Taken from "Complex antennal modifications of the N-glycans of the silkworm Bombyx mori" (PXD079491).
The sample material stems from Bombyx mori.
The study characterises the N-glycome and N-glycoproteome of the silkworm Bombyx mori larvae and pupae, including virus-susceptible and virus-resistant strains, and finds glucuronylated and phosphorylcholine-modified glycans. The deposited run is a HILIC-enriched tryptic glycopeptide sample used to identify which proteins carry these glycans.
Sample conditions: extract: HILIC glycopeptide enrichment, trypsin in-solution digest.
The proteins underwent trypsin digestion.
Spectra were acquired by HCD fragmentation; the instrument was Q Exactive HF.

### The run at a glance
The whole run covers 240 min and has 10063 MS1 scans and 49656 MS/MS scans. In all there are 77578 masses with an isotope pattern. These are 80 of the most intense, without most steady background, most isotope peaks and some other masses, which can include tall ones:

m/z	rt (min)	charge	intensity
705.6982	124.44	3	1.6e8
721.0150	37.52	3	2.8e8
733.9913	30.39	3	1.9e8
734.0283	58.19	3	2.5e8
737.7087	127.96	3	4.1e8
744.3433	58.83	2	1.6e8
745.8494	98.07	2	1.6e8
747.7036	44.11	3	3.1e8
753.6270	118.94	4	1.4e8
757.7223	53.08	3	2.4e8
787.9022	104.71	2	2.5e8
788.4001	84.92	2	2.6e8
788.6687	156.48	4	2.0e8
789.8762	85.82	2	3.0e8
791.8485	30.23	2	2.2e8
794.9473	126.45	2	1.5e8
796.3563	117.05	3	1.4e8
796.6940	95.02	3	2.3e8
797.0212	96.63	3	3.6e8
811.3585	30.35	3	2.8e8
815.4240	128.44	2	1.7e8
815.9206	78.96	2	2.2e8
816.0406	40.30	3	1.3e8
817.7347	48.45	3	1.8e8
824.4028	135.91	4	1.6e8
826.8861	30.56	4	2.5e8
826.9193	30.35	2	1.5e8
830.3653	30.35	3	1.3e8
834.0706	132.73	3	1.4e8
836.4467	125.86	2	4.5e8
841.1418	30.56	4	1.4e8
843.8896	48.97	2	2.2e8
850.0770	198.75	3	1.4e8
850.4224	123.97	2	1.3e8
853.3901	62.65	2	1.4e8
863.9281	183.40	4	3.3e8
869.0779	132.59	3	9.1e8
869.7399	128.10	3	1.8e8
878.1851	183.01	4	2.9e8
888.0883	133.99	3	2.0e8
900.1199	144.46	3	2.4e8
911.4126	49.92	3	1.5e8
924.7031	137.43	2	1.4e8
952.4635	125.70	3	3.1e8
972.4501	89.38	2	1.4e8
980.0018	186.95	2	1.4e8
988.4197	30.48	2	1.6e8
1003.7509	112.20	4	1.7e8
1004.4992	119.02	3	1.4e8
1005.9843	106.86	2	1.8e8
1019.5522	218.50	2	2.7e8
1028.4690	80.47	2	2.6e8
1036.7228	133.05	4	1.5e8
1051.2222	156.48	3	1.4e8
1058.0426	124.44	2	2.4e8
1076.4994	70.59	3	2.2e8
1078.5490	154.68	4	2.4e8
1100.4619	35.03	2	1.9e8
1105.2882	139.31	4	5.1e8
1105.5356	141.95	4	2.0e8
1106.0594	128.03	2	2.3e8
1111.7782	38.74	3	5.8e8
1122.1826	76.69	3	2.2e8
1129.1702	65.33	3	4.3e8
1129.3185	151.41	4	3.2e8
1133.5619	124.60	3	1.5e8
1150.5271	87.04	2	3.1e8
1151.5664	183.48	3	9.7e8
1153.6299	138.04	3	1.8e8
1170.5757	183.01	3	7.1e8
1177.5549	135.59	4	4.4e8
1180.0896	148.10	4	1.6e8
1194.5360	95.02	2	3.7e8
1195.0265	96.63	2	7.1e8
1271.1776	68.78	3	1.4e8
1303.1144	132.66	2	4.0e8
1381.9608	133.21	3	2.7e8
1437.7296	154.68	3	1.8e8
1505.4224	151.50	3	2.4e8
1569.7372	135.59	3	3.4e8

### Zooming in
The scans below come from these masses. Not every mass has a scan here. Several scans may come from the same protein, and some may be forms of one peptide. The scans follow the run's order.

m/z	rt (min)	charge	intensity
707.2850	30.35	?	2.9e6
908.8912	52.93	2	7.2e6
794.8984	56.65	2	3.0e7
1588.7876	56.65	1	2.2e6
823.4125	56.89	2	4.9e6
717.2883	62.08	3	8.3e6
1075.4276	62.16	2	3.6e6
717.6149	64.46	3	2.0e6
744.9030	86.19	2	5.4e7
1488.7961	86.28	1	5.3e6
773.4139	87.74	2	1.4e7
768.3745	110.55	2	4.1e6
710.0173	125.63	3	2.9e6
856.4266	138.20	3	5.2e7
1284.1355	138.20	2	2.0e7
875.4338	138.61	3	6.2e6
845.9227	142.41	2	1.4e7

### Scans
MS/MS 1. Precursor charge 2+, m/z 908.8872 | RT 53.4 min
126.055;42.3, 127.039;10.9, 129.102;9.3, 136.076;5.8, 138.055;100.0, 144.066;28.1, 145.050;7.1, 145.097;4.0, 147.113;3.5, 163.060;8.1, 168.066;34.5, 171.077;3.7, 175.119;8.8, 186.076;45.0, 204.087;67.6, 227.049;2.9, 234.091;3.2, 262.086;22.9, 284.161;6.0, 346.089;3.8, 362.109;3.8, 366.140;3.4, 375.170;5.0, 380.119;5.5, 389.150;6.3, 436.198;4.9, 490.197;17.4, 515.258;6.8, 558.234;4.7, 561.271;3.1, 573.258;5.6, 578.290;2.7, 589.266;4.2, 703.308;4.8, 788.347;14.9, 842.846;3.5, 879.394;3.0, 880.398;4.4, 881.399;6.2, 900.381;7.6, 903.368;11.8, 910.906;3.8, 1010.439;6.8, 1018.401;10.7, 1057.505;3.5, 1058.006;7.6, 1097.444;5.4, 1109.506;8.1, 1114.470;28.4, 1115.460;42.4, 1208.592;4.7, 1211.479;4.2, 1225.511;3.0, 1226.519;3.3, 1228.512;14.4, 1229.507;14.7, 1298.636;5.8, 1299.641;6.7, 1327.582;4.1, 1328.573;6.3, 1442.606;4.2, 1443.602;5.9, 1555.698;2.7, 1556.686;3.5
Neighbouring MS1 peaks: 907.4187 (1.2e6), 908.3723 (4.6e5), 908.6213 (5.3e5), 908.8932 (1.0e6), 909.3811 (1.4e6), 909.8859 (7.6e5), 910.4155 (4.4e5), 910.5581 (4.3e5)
Peak labels:
| m/z | ion |
|---|---|
| 175.12 | y1 +R |
| 436.20 | y3 +TC[Carbamidomethyl] |
| 573.26 | y4 +H |
| 788.35 | y6 +SQ |
| 903.37 | y7 +D |
| 1114.47 | y9 +PN |
| 1228.51 | y10 +N |
| 1327.58 | y11 +V |
| 1442.61 | y12 +D |
| 1555.70 | y13 +L |
| 262.09 | b2 +TC[Carbamidomethyl] |
| 375.17 | b3 +L |
| 490.20 | b4 +D |
| 589.27 | b5 +V |
| 703.31 | b6 +N |
| 1097.44 | y9-NH3 |
| 1211.48 | y10-NH3 |
| 1226.52 | b11-H2O |
| 234.09 | a2 |
| 561.27 | a5 |
| 900.38 | precursor-NH3++ |
| 389.15 | int C[Carbamidomethyl]LD |
| 1229.51 | y10 M+1 |
| 1443.60 | y12 M+1 |
Shortlist: {"TC[Carbamidomethyl]LDVNPNDSQHTC[Carbamidomethyl]R": 0.99}

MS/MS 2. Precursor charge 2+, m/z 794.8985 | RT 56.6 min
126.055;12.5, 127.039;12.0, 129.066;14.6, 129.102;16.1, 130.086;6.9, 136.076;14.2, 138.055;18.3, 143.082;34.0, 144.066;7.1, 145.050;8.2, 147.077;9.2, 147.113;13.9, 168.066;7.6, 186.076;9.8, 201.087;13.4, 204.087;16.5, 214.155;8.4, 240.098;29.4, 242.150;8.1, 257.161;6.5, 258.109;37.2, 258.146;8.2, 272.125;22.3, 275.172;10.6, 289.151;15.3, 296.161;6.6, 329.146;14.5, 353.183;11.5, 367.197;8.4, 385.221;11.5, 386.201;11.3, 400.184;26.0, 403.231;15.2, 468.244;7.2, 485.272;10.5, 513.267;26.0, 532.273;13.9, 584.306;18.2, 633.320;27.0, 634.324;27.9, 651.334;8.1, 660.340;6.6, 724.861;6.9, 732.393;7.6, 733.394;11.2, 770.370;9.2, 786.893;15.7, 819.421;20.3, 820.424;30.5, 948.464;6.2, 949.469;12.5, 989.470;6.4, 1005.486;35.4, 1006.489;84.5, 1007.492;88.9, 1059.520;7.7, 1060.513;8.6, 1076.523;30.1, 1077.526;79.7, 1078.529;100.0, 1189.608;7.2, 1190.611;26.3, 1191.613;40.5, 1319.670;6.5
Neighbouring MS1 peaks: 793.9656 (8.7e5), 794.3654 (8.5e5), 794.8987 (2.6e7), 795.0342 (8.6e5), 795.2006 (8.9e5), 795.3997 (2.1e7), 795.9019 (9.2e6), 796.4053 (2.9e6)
Peak labels:
| m/z | ion |
|---|---|
| 147.11 | y1 +K |
| 275.17 | y2 +Q |
| 403.23 | y3 +Q |
| 532.27 | y4 +E |
| 633.32 | y5 +T |
| 732.39 | y6 +V |
| 819.42 | y7 +S |
| 948.46 | y8 +E |
| 1005.49 | y9 +G |
| 1076.52 | y10 +A |
| 1189.61 | y11 +L |
| 143.08 | b2 +AA |
| 272.13 | b3 +E |
| 400.18 | b4 +Q |
| 513.27 | b5 +L |
| 584.31 | b6 +A |
| 770.37 | b8 +GE |
| 129.10 | y1-H2O |
| 130.09 | y1-NH3 |
| 257.16 | y2-H2O |
| 258.15 | y2-NH3 |
| 385.22 | y3-H2O |
| 386.20 | y3-NH3 |
| 485.27 | a5 |
| 240.10 | int AGE-H2O |
| 242.15 | int LAG |
| 258.11 | int AGE |
| 329.15 | int AEQ |
Shortlist: {"AAEQLAGESVTEQQK": 0.99}

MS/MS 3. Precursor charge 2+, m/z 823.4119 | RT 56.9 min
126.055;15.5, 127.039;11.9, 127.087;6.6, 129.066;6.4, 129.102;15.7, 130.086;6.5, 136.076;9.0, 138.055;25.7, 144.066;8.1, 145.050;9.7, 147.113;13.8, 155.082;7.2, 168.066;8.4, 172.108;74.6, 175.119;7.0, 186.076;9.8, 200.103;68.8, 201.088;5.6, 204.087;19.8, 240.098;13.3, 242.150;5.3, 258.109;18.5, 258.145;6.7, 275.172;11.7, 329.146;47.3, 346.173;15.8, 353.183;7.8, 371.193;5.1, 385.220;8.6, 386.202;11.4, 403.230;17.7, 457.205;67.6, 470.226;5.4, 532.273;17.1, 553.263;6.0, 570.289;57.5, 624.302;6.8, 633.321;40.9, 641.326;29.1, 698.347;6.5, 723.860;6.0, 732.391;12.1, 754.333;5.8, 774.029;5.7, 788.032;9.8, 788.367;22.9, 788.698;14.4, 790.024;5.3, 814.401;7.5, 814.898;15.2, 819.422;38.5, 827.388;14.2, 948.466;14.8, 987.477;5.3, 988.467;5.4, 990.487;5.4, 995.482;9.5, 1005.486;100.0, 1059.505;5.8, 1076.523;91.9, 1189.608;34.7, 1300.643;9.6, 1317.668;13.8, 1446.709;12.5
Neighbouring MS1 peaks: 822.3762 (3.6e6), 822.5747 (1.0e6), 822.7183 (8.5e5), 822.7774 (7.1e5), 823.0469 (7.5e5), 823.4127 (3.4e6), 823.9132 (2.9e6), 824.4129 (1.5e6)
Relative to scan 2, the neutral mass is about 57.03 Da heavier. The peaks in common include that scan's y4, y5, y6, y7, y8, y9, y10 and y11. Moved by the same mass: scan 2's b2 to 200.10, b3 to 329.15, b4 to 457.21, b5 to 570.29, b6 to 641.33.
Peak labels:
| m/z | ion |
|---|---|
| 147.11 | y1 +K |
| 275.17 | y2 +Q |
| 403.23 | y3 +Q |
| 532.27 | y4 +E |
| 633.32 | y5 +T |
| 732.39 | y6 +V |
| 819.42 | y7 +S |
| 948.47 | y8 +E |
| 1005.49 | y9 +G |
| 1076.52 | y10 +A |
| 1189.61 | y11 +L |
| 1317.67 | y12 +Q |
| 1446.71 | y13 +E |
| 723.86 | y13++ |
| 129.07 | b1 +[Carbamidomethyl]-A |
| 200.10 | b2 +A |
| 329.15 | b3 +E |
| 457.21 | b4 +Q |
| 570.29 | b5 +L |
| 641.33 | b6 +A |
| 698.35 | b7 +G |
| 827.39 | b8 +E |
| 129.10 | y1-H2O |
| 130.09 | y1-NH3 |
| 258.15 | y2-NH3 |
| 385.22 | y3-H2O |
| 386.20 | y3-NH3 |
| 987.48 | y9-H2O |
| 988.47 | y9-NH3 |
| 1059.51 | y10-NH3 |
| 1300.64 | y12-NH3 |
| 553.26 | b5-NH3 |
| 624.30 | b6-NH3 |
| 995.48 | b10-H2O |
| 172.11 | a2 |
| 814.40 | precursor-H2O++ |
| 814.90 | precursor-NH3++ |
| 201.09 | int AE |
| 240.10 | int EQ-H2O |
| 242.15 | int QL |
| 258.11 | int EQ |
| 353.18 | int EQL-H2O |
| 371.19 | int EQL |
Shortlist: {"[Carbamidomethyl]-AAEQLAGESVTEQQK": 0.85}

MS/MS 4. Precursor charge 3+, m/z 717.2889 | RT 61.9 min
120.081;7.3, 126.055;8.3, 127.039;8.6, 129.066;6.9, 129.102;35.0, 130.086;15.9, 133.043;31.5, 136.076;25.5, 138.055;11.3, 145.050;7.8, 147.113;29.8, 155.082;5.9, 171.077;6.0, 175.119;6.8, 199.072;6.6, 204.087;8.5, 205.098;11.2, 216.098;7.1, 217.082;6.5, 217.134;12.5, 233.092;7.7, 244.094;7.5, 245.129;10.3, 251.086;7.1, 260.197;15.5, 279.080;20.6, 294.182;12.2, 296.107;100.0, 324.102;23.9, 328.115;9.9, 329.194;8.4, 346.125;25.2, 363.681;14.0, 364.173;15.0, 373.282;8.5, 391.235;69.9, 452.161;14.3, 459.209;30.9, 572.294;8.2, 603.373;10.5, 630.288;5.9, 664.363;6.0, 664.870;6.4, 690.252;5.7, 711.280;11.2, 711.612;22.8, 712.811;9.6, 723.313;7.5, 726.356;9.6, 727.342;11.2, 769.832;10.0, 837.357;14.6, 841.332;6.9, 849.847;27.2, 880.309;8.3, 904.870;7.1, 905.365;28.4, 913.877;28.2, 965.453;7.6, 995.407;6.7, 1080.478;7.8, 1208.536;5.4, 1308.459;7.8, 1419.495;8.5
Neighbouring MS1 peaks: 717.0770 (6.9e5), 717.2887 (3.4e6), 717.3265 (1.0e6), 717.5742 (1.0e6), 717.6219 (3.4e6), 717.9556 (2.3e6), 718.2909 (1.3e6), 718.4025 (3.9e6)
Peak labels:
| m/z | ion |
|---|---|
| 147.11 | y1 +K |
| 294.18 | y2 +F |
| 391.24 | y3 +P |
| 723.31 | y6 +C[Carbamidomethyl]GD |
| 837.36 | y7 +N |
| 965.45 | y8 +K |
| 1080.48 | y9 +D |
| 1208.54 | y10 +Q |
| 712.81 | y12++ +SE |
| 769.83 | y13++ +N |
| 849.85 | y14++ +C[Carbamidomethyl] |
| 913.88 | y15++ +Q |
| 995.41 | y16++ +Y |
| 324.10 | b2 +C[Carbamidomethyl]Y |
| 452.16 | b3 +Q |
| 880.31 | b14++ |
| 129.10 | y1-H2O |
| 130.09 | y1-NH3 |
| 841.33 | y14-NH3++ |
| 904.87 | y15-H2O++ |
| 905.37 | y15-NH3++ |
| 133.04 | a1 |
| 296.11 | a2 |
| 711.28 | precursor-H2O+++ |
| 711.61 | precursor-NH3+++ |
| 199.07 | int SE-H2O |
| 216.10 | int QD-CO |
| 217.08 | int SE |
| 217.13 | int PF-CO |
| 244.09 | int QD |
| 245.13 | int PF |
| 120.08 | immonium F |
| 136.08 | immonium Y |
Shortlist: {"C[Carbamidomethyl]YQC[Carbamidomethyl]NSEQDKNC[Carbamidomethyl]GDPFK": 0.99}

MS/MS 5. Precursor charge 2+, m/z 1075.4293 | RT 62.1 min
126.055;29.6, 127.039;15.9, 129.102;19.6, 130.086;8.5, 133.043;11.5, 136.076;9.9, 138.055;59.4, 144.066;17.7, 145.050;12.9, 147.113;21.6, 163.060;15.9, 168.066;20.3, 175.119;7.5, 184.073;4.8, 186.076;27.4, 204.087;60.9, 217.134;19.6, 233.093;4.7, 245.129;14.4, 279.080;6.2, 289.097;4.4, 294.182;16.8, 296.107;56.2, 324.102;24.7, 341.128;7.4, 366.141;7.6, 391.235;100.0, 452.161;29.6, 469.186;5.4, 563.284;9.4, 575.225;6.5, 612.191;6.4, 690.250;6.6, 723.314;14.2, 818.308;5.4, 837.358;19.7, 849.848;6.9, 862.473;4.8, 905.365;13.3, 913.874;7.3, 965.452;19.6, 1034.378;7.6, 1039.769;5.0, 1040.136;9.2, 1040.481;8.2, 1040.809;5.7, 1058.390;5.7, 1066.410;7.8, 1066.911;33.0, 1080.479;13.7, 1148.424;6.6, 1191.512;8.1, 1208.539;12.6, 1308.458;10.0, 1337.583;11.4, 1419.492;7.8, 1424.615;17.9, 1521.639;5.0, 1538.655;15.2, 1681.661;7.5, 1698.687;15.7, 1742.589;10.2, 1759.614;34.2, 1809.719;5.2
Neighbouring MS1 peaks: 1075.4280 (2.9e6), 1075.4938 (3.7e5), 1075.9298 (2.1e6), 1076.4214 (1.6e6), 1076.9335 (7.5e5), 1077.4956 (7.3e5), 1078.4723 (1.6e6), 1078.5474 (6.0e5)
Same neutral mass as scan 4, in a different charge state and at about the same time. Shared peaks include that scan's y3, y6, y7, y8, y9, y10, y14++ and y15++.
Peak labels:
| m/z | ion |
|---|---|
| 147.11 | y1 +K |
| 294.18 | y2 +F |
| 391.24 | y3 +P |
| 563.28 | y5 +GD |
| 723.31 | y6 +C[Carbamidomethyl] |
| 837.36 | y7 +N |
| 965.45 | y8 +K |
| 1080.48 | y9 +D |
| 1208.54 | y10 +Q |
| 1337.58 | y11 +E |
| 1424.62 | y12 +S |
| 1538.66 | y13 +N |
| 1698.69 | y14 +C[Carbamidomethyl] |
| 849.85 | y14++ |
| 913.87 | y15++ +Q |
| 324.10 | b2 +C[Carbamidomethyl]Y |
| 452.16 | b3 +Q |
| 612.19 | b4 +C[Carbamidomethyl] |
| 1759.61 | b14 |
| 129.10 | y1-H2O |
| 130.09 | y1-NH3 |
| 1191.51 | y10-NH3 |
| 1521.64 | y13-NH3 |
| 1681.66 | y14-NH3 |
| 1809.72 | y15-NH3 |
| 905.37 | y15-NH3++ |
| 1742.59 | b14-NH3 |
| 133.04 | a1 |
| 296.11 | a2 |
| 1066.41 | precursor-H2O++ |
| 1066.91 | precursor-NH3++ |
| 217.13 | int PF-CO |
| 245.13 | int PF |
| 289.10 | int QC[Carbamidomethyl] |
| 136.08 | immonium Y |
Shortlist: {"C[Carbamidomethyl]YQC[Carbamidomethyl]NSEQDKNC[Carbamidomethyl]GDPFK": 0.99}

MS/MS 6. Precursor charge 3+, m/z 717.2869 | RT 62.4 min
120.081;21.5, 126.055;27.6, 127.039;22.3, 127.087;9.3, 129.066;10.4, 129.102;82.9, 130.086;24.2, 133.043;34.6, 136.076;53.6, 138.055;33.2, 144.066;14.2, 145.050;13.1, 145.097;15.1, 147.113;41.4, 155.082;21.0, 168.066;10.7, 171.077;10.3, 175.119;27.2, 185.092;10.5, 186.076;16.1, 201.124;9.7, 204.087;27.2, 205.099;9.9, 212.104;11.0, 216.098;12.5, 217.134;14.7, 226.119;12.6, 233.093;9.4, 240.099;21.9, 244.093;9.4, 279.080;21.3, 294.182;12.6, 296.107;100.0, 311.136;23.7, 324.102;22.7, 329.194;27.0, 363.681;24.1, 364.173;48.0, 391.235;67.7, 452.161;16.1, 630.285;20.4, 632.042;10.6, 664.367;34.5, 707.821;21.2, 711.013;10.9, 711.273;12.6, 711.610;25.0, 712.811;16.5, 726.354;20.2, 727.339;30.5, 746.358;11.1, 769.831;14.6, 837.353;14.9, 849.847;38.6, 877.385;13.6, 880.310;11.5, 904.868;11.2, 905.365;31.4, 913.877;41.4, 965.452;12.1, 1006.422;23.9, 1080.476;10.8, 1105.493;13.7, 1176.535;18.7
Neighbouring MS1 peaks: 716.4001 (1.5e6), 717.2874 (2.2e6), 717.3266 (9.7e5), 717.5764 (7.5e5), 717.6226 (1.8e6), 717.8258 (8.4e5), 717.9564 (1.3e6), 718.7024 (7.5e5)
The same neutral mass as scan 5, at another charge and at about the same time. The peaks in common include that scan's y1, y2, y3, y7, y8, y9, y14++ and y15++.
Peak labels:
| m/z | ion |
|---|---|
| 147.11 | y1 +K |
| 294.18 | y2 +F |
| 391.24 | y3 +P |
| 837.35 | y7 |
| 965.45 | y8 +K |
| 1080.48 | y9 +D |
| 712.81 | y12++ +SEQ |
| 769.83 | y13++ +N |
| 849.85 | y14++ +C[Carbamidomethyl] |
| 913.88 | y15++ +Q |
| 324.10 | b2 +C[Carbamidomethyl]Y |
| 452.16 | b3 +Q |
| 880.31 | b14++ |
| 129.10 | y1-H2O |
| 130.09 | y1-NH3 |
| 904.87 | y15-H2O++ |
| 905.37 | y15-NH3++ |
| 133.04 | a1 |
| 296.11 | a2 |
| 711.61 | precursor-NH3+++ |
| 216.10 | int QD-CO |
| 244.09 | int QD |
| 120.08 | immonium F |
| 136.08 | immonium Y |
Shortlist: {"C[Carbamidomethyl]YQC[Carbamidomethyl]NSEQDKNC[Carbamidomethyl]GDPFK": 0.99}

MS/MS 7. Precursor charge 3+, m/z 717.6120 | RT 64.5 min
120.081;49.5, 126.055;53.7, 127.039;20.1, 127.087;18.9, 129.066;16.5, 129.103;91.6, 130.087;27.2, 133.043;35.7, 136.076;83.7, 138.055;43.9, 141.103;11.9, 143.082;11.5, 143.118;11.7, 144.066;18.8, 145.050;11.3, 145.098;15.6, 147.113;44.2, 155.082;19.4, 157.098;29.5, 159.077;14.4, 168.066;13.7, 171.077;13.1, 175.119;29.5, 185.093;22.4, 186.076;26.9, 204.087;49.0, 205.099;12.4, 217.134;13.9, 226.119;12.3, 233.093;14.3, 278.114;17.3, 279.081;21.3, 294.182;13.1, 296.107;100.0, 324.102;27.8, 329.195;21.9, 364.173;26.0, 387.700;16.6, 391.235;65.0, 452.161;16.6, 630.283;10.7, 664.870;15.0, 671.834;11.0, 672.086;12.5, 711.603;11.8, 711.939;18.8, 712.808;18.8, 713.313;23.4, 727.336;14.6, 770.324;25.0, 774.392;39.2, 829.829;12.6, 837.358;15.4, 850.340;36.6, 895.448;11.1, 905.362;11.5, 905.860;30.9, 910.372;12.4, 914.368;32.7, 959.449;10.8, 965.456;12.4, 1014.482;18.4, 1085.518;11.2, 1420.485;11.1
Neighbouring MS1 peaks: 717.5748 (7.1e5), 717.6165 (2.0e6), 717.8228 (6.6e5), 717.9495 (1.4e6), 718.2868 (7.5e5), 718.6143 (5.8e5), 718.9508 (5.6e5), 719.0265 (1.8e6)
Against scan 4, the neutral mass is about 0.97 Da heavier. Shared peaks include scan 4's b2, b3, y1, y2, y3, y7, y8 and y12++. Shifted by that mass, divided by the ion's charge: that scan's y13++ to 770.32, y14++ to 850.34, y15++ to 914.37.
Peak labels:
| m/z | ion |
|---|---|
| 147.11 | y1 +K |
| 294.18 | y2 +F |
| 391.24 | y3 +P |
| 837.36 | y7 |
| 965.46 | y8 +K |
| 712.81 | y12++ |
| 770.32 | y13++ +N[Deamidated] |
| 850.34 | y14++ +C[Carbamidomethyl] |
| 914.37 | y15++ +Q |
| 324.10 | b2 +C[Carbamidomethyl]Y |
| 452.16 | b3 +Q |
| 129.10 | y1-H2O |
| 130.09 | y1-NH3 |
| 905.36 | y15-H2O++ |
| 905.86 | y15-NH3++ |
| 133.04 | a1 |
| 296.11 | a2 |
| 711.60 | precursor-H2O+++ |
| 711.94 | precursor-NH3+++ |
| 120.08 | immonium F |
| 136.08 | immonium Y |
| 713.31 | y12++ M+1 |
Shortlist: {"C[Carbamidomethyl]YQC[Carbamidomethyl]N[Deamidated]SEQDKNC[Carbamidomethyl]GDPFK": 0.90, "C[Carbamidomethyl]YQC[Carbamidomethyl]NSEQ[Deamidated]DKNC[Carbamidomethyl]GDPFK": 0.05}
The site of the modification is ambiguous.

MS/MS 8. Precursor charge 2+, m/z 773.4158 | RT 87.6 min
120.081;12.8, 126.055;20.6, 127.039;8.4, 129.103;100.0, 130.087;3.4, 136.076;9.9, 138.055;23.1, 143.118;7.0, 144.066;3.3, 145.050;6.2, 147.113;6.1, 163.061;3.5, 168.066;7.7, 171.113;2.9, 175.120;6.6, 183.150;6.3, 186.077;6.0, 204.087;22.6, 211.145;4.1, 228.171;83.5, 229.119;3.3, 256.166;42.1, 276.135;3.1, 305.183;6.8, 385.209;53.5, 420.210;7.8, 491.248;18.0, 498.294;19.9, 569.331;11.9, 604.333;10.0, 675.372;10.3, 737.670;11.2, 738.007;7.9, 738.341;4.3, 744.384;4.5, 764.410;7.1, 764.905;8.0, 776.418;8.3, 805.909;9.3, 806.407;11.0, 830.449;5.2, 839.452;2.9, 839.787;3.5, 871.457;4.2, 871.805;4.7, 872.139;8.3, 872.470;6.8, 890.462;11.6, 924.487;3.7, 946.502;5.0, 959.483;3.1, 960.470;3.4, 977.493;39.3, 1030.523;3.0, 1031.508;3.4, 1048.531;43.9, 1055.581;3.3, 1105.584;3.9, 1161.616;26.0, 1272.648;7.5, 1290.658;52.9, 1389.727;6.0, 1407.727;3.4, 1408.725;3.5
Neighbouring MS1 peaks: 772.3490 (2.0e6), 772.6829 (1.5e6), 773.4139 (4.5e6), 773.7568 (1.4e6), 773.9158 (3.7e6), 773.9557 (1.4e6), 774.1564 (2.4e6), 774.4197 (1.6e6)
Peak labels:
| m/z | ion |
|---|---|
| 147.11 | y1 +K |
| 305.18 | y3 +SA |
| 420.21 | y4 +D |
| 491.25 | y5 +A |
| 604.33 | y6 +I |
| 675.37 | y7 +A |
| 776.42 | y8 +T |
| 890.46 | y9 +N |
| 977.49 | y10 +S |
| 1048.53 | y11 +A |
| 1161.62 | y12 +L |
| 1290.66 | y13 +E |
| 1389.73 | y14 +V |
| 256.17 | b2 +[Carbamidomethyl]-VV |
| 385.21 | b3 +E |
| 498.29 | b4 +L |
| 569.33 | b5 +A |
| 871.46 | b8 +SNT |
| 1055.58 | b10 +AI |
| 130.09 | y1-NH3 |
| 959.48 | y10-H2O |
| 960.47 | y10-NH3 |
| 1030.52 | y11-H2O |
| 1031.51 | y11-NH3 |
| 1272.65 | y13-H2O |
| 924.49 | b9-H2O |
| 129.10 | a1 |
| 228.17 | a2 |
| 764.41 | precursor-H2O++ |
| 764.91 | precursor-NH3++ |
| 229.12 | int VE |
Shortlist: {"[Carbamidomethyl]-VVELASNTAIADSAK": 0.75}

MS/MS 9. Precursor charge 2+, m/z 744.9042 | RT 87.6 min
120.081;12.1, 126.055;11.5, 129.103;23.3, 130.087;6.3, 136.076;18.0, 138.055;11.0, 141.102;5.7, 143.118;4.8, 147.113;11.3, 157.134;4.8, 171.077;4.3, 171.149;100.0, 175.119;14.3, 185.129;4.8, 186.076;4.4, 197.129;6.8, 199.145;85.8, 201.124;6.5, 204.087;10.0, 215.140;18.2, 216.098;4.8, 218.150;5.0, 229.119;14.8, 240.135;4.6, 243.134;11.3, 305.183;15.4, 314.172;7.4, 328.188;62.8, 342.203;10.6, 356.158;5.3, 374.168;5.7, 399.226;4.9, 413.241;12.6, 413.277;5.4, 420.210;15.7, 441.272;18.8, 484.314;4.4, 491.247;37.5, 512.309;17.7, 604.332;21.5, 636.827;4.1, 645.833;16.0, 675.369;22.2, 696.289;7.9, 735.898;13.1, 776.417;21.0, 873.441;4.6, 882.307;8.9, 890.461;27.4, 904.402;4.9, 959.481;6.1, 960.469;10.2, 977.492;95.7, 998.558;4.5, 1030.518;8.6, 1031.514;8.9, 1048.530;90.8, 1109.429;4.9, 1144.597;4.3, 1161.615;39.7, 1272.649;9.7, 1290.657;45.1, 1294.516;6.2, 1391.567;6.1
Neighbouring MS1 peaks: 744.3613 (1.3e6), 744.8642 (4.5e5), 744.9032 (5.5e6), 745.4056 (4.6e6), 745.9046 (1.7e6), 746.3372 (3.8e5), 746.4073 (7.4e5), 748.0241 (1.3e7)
Peak labels:
| m/z | ion |
|---|---|
| 147.11 | y1 +K |
| 218.15 | y2 +A |
| 305.18 | y3 +S |
| 420.21 | y4 +D |
| 491.25 | y5 +A |
| 604.33 | y6 +I |
| 675.37 | y7 +A |
| 776.42 | y8 +T |
| 890.46 | y9 +N |
| 977.49 | y10 +S |
| 1048.53 | y11 +A |
| 1161.62 | y12 +L |
| 1290.66 | y13 +E |
| 645.83 | y13++ |
| 199.15 | b2 +VV |
| 328.19 | b3 +E |
| 441.27 | b4 +L |
| 512.31 | b5 +A |
| 998.56 | b10 |
| 129.10 | y1-H2O |
| 130.09 | y1-NH3 |
| 201.12 | y2-NH3 |
| 873.44 | y9-NH3 |
| 959.48 | y10-H2O |
| 960.47 | y10-NH3 |
| 1030.52 | y11-H2O |
| 1144.60 | y12-NH3 |
| 1272.65 | y13-H2O |
| 636.83 | y13-H2O++ |
| 171.15 | a2 |
| 413.28 | a4 |
| 484.31 | a5 |
| 735.90 | precursor-H2O++ |
| 157.13 | int LA-CO |
| 185.13 | int LA |
| 215.14 | int EL-CO |
| 216.10 | int NT |
| 229.12 | int VE |
| 243.13 | int EL |
| 314.17 | int ELA |
| 342.20 | int VEL |
| 374.17 | int ASNT |
| 413.24 | int VELA |
| 1031.51 | y11-H2O M+1 |
Shortlist: {"VVELASNTAIADSAK": 0.99}

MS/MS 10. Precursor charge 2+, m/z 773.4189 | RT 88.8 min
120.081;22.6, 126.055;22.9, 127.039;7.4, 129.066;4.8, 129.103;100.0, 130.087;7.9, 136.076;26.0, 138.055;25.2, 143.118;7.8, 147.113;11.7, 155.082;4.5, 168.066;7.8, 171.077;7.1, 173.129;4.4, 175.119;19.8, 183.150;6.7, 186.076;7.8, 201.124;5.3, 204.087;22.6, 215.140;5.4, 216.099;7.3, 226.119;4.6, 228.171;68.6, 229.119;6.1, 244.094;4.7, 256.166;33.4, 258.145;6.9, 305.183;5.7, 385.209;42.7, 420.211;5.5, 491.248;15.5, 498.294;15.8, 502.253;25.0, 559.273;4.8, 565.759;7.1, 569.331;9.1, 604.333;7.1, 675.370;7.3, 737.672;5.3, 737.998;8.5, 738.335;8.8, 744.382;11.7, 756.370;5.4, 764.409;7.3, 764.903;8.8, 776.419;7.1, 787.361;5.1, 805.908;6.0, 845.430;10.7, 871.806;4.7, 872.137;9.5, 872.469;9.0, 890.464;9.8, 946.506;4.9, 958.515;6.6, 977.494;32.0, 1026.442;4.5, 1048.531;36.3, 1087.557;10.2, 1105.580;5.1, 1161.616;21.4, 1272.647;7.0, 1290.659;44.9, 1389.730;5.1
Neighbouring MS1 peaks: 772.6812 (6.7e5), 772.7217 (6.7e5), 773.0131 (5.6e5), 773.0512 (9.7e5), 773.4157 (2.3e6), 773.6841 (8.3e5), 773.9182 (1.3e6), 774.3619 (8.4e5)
Relative to scan 9, the neutral mass is about 57.03 Da heavier. The peaks in common include that scan's y6, y7, y8, y9, y10, y11, y12 and y13. Moved by the same mass: that scan's b2 to 256.17, b3 to 385.21, b4 to 498.29, b5 to 569.33.
Peak labels:
| m/z | ion |
|---|---|
| 147.11 | y1 +K |
| 305.18 | y3 +SA |
| 420.21 | y4 +D |
| 491.25 | y5 +A |
| 604.33 | y6 +I |
| 675.37 | y7 +A |
| 776.42 | y8 +T |
| 890.46 | y9 +N |
| 977.49 | y10 +S |
| 1048.53 | y11 +A |
| 1161.62 | y12 +L |
| 1290.66 | y13 +E |
| 1389.73 | y14 +V |
| 256.17 | b2 +[Carbamidomethyl]-VV |
| 385.21 | b3 +E |
| 498.29 | b4 +L |
| 569.33 | b5 +A |
| 130.09 | y1-NH3 |
| 201.12 | y2-NH3 |
| 1272.65 | y13-H2O |
| 129.10 | a1 |
| 228.17 | a2 |
| 764.41 | precursor-H2O++ |
| 764.90 | precursor-NH3++ |
| 216.10 | int NT |
| 229.12 | int VE |
Shortlist: {"[Carbamidomethyl]-VVELASNTAIADSAK": 0.85}

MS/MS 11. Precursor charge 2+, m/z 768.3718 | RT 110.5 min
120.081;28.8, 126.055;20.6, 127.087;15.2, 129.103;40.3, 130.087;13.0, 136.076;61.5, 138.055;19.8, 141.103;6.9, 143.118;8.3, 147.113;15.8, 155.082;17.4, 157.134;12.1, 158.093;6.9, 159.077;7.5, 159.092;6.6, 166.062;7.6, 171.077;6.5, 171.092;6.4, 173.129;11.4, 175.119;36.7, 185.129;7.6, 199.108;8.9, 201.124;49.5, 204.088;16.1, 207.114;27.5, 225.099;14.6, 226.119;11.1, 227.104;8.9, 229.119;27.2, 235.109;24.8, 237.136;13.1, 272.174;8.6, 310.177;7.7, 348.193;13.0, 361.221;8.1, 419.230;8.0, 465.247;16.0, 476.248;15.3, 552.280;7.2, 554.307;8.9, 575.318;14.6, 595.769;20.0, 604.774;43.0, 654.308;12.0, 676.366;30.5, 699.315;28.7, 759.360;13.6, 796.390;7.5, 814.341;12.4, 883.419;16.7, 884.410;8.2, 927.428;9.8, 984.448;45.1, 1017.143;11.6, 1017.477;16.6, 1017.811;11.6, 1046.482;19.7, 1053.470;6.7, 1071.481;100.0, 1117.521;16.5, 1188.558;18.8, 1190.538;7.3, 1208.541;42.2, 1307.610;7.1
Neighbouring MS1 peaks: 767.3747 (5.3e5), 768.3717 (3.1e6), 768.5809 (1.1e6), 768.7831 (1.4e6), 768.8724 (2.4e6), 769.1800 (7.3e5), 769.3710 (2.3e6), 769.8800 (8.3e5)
Peak labels:
| m/z | ion |
|---|---|
| 147.11 | y1 +K |
| 310.18 | y2 +Y |
| 796.39 | y7 |
| 883.42 | y8 +S |
| 1046.48 | y9 +Y |
| 1117.52 | y10 +A |
| 1188.56 | y11 +A |
| 235.11 | b2 +SF |
| 348.19 | b3 +I |
| 419.23 | b4 +A |
| 129.10 | y1-H2O |
| 130.09 | y1-NH3 |
| 207.11 | a2 |
| 120.08 | immonium F |
| 136.08 | immonium Y |
Shortlist: {"SFIAAYSSVNGEYK": 0.98}
Probable second peptide in the scan: DIVHSGLDYTMER, 2+, precursor 768.36. Ions: y1 175.12, b2 229.12, b4 465.25, b5 552.28, y5 699.32, y6 814.34, y7 927.43, y8 984.45, y9 1071.48, y10 1208.54, y11 1307.61

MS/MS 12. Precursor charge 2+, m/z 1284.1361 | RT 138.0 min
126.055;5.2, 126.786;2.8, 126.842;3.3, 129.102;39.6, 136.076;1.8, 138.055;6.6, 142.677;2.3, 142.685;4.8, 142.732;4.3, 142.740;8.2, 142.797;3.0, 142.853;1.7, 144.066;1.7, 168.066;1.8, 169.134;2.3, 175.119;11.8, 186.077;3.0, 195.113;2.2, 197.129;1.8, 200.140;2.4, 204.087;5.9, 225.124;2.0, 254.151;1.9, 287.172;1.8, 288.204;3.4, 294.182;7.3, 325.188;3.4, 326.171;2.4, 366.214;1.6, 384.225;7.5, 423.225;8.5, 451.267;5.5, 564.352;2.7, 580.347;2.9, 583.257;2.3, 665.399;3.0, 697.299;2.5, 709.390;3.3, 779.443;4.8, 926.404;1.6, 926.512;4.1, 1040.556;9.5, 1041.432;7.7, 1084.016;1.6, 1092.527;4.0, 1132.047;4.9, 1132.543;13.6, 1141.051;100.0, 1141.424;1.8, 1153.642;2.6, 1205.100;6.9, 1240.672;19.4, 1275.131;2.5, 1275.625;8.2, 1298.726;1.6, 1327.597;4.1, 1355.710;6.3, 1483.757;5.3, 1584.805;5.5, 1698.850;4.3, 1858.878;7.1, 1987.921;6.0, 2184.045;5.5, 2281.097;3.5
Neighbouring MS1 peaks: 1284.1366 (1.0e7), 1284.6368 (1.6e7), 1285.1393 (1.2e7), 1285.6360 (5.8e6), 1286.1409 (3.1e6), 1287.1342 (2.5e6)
Peak labels:
| m/z | ion |
|---|---|
| 175.12 | y1 +R |
| 288.20 | y2 +L |
| 451.27 | y3 +Y |
| 564.35 | y4 +L |
| 665.40 | y5 +T |
| 779.44 | y6 +N |
| 926.51 | y7 +F |
| 1040.56 | y8 +N |
| 1153.64 | y9 +I |
| 1240.67 | y10 +S |
| 1355.71 | y11 +D |
| 1483.76 | y12 +Q |
| 1584.81 | y13 +T |
| 1698.85 | y14 +N |
| 1858.88 | y15 +C[Carbamidomethyl] |
| 1987.92 | y16 +E |
| 2184.05 | y18 +PV |
| 1092.53 | y18++ |
| 2281.10 | y19 +P |
| 1141.05 | y19++ |
| 1205.10 | y20++ +K |
| 287.17 | b3 +SAK |
| 384.23 | b4 +P |
| 580.35 | b6 +PV |
| 709.39 | b7 +E |
| 1327.60 | b12 |
| 1084.02 | y18-NH3++ |
| 1132.05 | y19-H2O++ |
| 1132.54 | y19-NH3++ |
| 366.21 | b4-H2O |
| 1275.13 | precursor-H2O++ |
| 1275.63 | precursor-NH3++ |
| 169.13 | int PV-CO |
| 195.11 | int PP |
| 197.13 | int PV |
| 200.14 | int AK |
| 294.18 | int PPV |
| 326.17 | int PVE |
| 423.23 | int PPVE |
| 583.26 | int PPVEC[Carbamidomethyl] |
| 697.30 | int PPVEC[Carbamidomethyl]N |
| 136.08 | immonium Y |
Shortlist: {"SAKPPVEC[Carbamidomethyl]NTQDSINFNTLYLR": 0.99}

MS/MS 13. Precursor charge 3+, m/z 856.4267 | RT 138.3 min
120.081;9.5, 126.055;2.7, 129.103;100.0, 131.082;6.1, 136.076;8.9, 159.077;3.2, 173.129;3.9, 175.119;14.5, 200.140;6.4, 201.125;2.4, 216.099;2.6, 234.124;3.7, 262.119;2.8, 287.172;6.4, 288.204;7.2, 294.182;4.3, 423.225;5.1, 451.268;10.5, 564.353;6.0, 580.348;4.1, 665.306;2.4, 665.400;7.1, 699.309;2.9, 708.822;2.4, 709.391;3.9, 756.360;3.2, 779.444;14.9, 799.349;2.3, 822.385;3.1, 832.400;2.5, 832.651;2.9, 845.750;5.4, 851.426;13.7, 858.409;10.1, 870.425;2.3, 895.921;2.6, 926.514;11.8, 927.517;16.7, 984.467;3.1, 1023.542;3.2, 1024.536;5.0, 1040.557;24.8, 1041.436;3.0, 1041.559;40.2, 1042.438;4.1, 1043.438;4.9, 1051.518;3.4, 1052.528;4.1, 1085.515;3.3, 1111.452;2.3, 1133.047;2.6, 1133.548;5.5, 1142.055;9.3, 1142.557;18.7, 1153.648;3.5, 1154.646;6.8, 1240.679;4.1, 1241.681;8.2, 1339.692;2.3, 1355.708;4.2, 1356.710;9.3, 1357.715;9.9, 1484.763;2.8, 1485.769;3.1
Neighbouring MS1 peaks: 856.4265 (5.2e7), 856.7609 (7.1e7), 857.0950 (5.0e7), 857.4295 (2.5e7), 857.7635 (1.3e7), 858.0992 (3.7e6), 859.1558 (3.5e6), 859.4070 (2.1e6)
Same neutral mass as scan 12, in a different charge state and at about the same time. Shared peaks include that scan's y4, y5, y6, y7, y8, y9, y10 and y11.
Peak labels:
| m/z | ion |
|---|---|
| 175.12 | y1 +R |
| 288.20 | y2 +L |
| 451.27 | y3 +Y |
| 564.35 | y4 +L |
| 665.40 | y5 +T |
| 779.44 | y6 +N |
| 926.51 | y7 +F |
| 1040.56 | y8 +N |
| 1153.65 | y9 +I |
| 1240.68 | y10 +S |
| 1355.71 | y11 +D |
| 159.08 | b2 +SA |
| 287.17 | b3 +K |
| 580.35 | b6 +PPV |
| 709.39 | b7 +E |
| 699.31 | b13-NH3++ |
| 131.08 | a2 |
| 294.18 | int PPV |
| 423.23 | int PPVE |
| 120.08 | immonium F |
| 136.08 | immonium Y |
Shortlist: {"SAKPPVEC[Carbamidomethyl]NTQDSINFNTLYLR": 0.99}

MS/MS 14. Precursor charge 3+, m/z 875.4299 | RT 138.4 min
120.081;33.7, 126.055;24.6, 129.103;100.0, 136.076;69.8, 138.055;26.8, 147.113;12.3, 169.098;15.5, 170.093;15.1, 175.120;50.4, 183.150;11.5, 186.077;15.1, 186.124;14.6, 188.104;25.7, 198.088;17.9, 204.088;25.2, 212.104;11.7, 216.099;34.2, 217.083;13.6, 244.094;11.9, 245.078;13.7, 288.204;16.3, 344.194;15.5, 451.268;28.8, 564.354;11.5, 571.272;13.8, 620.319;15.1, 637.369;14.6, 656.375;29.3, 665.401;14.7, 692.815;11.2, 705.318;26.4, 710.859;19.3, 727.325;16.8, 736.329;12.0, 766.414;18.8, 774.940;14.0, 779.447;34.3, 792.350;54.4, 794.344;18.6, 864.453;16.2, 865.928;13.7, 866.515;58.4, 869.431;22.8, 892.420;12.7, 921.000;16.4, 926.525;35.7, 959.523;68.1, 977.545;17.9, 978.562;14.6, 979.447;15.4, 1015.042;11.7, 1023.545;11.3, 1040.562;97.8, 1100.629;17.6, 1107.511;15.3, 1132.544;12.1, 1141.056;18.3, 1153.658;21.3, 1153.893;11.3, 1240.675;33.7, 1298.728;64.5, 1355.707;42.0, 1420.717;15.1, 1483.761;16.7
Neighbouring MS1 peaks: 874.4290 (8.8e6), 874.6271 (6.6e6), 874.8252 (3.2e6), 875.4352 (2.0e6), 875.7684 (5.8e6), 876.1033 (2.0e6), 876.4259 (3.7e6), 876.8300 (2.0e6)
Against scan 13, this peptide measures about 57.01 Da heavier. The peaks in common include scan 13's y2, y3, y4, y5, y6, y8, y10 and y11. Shifted by that mass: scan 13's b6 to 637.37, b7 to 766.41.
Peak labels:
| m/z | ion |
|---|---|
| 175.12 | y1 +R |
| 288.20 | y2 +L |
| 451.27 | y3 +Y |
| 564.35 | y4 +L |
| 665.40 | y5 +T |
| 779.45 | y6 +N |
| 1040.56 | y8 +NF |
| 1240.68 | y10 +SI |
| 1355.71 | y11 +D |
| 1483.76 | y12 +Q |
| 1141.06 | y19++ |
| 216.10 | b2 +[Carbamidomethyl]-SA |
| 344.19 | b3 +K |
| 637.37 | b6 +PPV |
| 766.41 | b7 +E |
| 571.27 | b10++ +C[Carbamidomethyl]NT |
| 692.82 | b12++ +QD |
| 736.33 | b13++ +S |
| 1132.54 | y19-NH3++ |
| 198.09 | b2-H2O |
| 727.33 | b13-H2O++ |
| 188.10 | a2 |
| 869.43 | precursor-H2O+++ |
| 244.09 | int QD |
| 120.08 | immonium F |
| 136.08 | immonium Y |
Shortlist: {"[Carbamidomethyl]-SAKPPVEC[Carbamidomethyl]NTQDSINFNTLYLR": 0.70}

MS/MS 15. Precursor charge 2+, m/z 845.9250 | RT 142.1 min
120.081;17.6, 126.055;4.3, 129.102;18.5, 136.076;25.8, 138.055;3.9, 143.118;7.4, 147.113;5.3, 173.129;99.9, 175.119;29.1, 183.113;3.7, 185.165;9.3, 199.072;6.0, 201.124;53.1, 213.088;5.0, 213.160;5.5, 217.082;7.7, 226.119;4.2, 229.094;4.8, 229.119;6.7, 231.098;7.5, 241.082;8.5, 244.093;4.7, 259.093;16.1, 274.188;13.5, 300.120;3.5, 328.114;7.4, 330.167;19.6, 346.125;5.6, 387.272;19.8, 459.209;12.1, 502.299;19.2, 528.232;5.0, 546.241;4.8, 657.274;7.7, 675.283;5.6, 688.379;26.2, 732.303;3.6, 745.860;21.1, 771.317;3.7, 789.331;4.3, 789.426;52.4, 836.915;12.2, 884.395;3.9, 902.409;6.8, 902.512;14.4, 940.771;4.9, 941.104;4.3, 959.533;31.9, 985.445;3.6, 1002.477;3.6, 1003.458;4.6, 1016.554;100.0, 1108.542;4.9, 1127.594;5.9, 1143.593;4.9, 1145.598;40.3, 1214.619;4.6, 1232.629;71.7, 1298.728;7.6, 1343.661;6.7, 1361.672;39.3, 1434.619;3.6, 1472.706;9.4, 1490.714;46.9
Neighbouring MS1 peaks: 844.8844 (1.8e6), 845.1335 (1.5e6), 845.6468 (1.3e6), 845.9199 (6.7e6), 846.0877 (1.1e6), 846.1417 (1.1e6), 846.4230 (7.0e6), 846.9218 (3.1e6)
Peak labels:
| m/z | ion |
|---|---|
| 175.12 | y1 +R |
| 274.19 | y2 +V |
| 387.27 | y3 +I |
| 502.30 | y4 +D |
| 688.38 | y5 +W |
| 789.43 | y6 +T |
| 902.51 | y7 +L |
| 959.53 | y8 +G |
| 1016.55 | y9 +G |
| 1145.60 | y10 +E |
| 1232.63 | y11 +S |
| 1361.67 | y12 +E |
| 1490.71 | y13 +E |
| 745.86 | y13++ |
| 201.12 | b2 +TV |
| 330.17 | b3 +E |
| 459.21 | b4 +E |
| 546.24 | b5 +S |
| 675.28 | b6 +E |
| 732.30 | b7 +G |
| 789.33 | b8 +G |
| 902.41 | b9 +L |
| 1003.46 | b10 +T |
| 1127.59 | y10-H2O |
| 1214.62 | y11-H2O |
| 1343.66 | y12-H2O |
| 1472.71 | y13-H2O |
| 183.11 | b2-H2O |
| 528.23 | b5-H2O |
| 657.27 | b6-H2O |
| 771.32 | b8-H2O |
| 884.40 | b9-H2O |
| 985.45 | b10-H2O |
| 173.13 | a2 |
| 836.92 | precursor-H2O++ |
| 185.17 | int IV-CO |
| 199.07 | int ES-H2O |
| 213.16 | int IV |
| 217.08 | int ES |
| 229.12 | int VE |
| 231.10 | int EE-CO |
| 241.08 | int EE-H2O |
| 244.09 | int EGG |
| 259.09 | int EE |
| 328.11 | int EES-H2O |
| 346.13 | int EES |
Shortlist: {"TVEESEGGLTWDIVR": 0.99}

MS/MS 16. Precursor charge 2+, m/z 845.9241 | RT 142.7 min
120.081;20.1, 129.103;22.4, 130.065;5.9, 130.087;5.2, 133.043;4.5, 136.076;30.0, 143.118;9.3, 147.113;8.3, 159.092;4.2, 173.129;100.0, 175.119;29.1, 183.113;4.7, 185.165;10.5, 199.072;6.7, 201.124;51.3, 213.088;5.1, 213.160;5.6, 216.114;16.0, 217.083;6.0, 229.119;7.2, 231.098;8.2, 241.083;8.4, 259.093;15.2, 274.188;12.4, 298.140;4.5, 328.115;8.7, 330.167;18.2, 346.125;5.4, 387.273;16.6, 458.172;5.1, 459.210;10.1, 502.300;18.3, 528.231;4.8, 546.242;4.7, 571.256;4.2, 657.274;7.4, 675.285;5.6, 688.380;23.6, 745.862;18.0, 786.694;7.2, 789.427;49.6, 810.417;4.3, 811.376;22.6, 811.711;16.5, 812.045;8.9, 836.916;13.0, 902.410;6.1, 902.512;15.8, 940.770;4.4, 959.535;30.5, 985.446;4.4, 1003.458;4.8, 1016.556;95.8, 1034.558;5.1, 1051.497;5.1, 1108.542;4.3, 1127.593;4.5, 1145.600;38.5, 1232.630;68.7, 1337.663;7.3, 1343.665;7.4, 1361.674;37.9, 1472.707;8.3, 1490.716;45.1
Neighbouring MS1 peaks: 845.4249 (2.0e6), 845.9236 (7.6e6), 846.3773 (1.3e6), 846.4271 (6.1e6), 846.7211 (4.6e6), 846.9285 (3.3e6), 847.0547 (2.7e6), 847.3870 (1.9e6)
The same precursor as scan 15. The peaks in common include scan 15's y7, y8, y9, y10, y11, y12, y13 and y13++.
Peak labels:
| m/z | ion |
|---|---|
| 175.12 | y1 +R |
| 274.19 | y2 +V |
| 387.27 | y3 +I |
| 502.30 | y4 +D |
| 688.38 | y5 +W |
| 789.43 | y6 +T |
| 902.51 | y7 +L |
| 959.54 | y8 +G |
| 1016.56 | y9 +G |
| 1145.60 | y10 +E |
| 1232.63 | y11 +S |
| 1361.67 | y12 +E |
| 1490.72 | y13 +E |
| 745.86 | y13++ |
| 201.12 | b2 +TV |
| 330.17 | b3 +E |
| 459.21 | b4 +E |
| 546.24 | b5 +S |
| 675.29 | b6 +E |
| 902.41 | b9 +GGL |
| 1003.46 | b10 +T |
| 1127.59 | y10-H2O |
| 1343.67 | y12-H2O |
| 1472.71 | y13-H2O |
| 183.11 | b2-H2O |
| 528.23 | b5-H2O |
| 657.27 | b6-H2O |
| 985.45 | b10-H2O |
| 173.13 | a2 |
| 836.92 | precursor-H2O++ |
| 185.17 | int IV-CO |
| 199.07 | int ES-H2O |
| 213.16 | int IV |
| 217.08 | int ES |
| 229.12 | int VE |
| 231.10 | int EE-CO |
| 241.08 | int EE-H2O |
| 259.09 | int EE |
| 328.12 | int EES-H2O |
| 346.13 | int EES |
| 159.09 | immonium W |
Shortlist: {"TVEESEGGLTWDIVR": 0.99}

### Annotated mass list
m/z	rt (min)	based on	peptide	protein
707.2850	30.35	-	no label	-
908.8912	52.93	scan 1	TC[Carbamidomethyl]LDVNPNDSQHTC[Carbamidomethyl]R	Protein sleepless (A0A8R1WQX7)
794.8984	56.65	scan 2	AAEQLAGESVTEQQK	Uncharacterized protein (A0A8R2DKW3)
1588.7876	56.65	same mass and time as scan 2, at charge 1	AAEQLAGESVTEQQK	Uncharacterized protein (A0A8R2DKW3)
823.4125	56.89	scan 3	[Carbamidomethyl]-AAEQLAGESVTEQQK	Uncharacterized protein (A0A8R2DKW3)
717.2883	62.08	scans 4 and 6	C[Carbamidomethyl]YQC[Carbamidomethyl]NSEQDKNC[Carbamidomethyl]GDPFK	Protein sleepless (A0A8R1WQX7)
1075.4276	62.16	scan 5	C[Carbamidomethyl]YQC[Carbamidomethyl]NSEQDKNC[Carbamidomethyl]GDPFK	Protein sleepless (A0A8R1WQX7)
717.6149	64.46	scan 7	C[Carbamidomethyl]YQC[Carbamidomethyl]N[Deamidated]SEQDKNC[Carbamidomethyl]GDPFK (site uncertain)	Protein sleepless (A0A8R1WQX7)
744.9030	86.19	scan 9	VVELASNTAIADSAK	Protein sleepless (A0A8R1WQX7)
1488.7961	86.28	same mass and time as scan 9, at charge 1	VVELASNTAIADSAK	Protein sleepless (A0A8R1WQX7)
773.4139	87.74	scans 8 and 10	[Carbamidomethyl]-VVELASNTAIADSAK	Protein sleepless (A0A8R1WQX7)
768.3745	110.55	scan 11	SFIAAYSSVNGEYK	Uncharacterized protein (A0A8R2DKW3)
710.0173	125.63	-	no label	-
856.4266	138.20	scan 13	SAKPPVEC[Carbamidomethyl]NTQDSINFNTLYLR	Protein sleepless (A0A8R1WQX7)
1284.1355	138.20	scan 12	SAKPPVEC[Carbamidomethyl]NTQDSINFNTLYLR	Protein sleepless (A0A8R1WQX7)
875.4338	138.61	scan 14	[Carbamidomethyl]-SAKPPVEC[Carbamidomethyl]NTQDSINFNTLYLR (uncertain)	Protein sleepless (A0A8R1WQX7), if the peptide is right
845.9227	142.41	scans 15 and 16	TVEESEGGLTWDIVR	Uncharacterized protein (A0A8R2DKW3)

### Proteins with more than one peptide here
- Scans 1, 4, 5, 6, 7, 9, 10, 12 and 13: 4 peptides of Protein sleepless (A0A8R1WQX7). These scans cover residues 72-110 and 141-170 of its 208 residues. Scans 8 and 14 may belong here too.
- Scans 2, 3, 11, 15 and 16: 3 peptides of Uncharacterized protein (101739385, A0A8R2DKW3). These scans cover residues 213-241 and 245-259 of its 331 residues.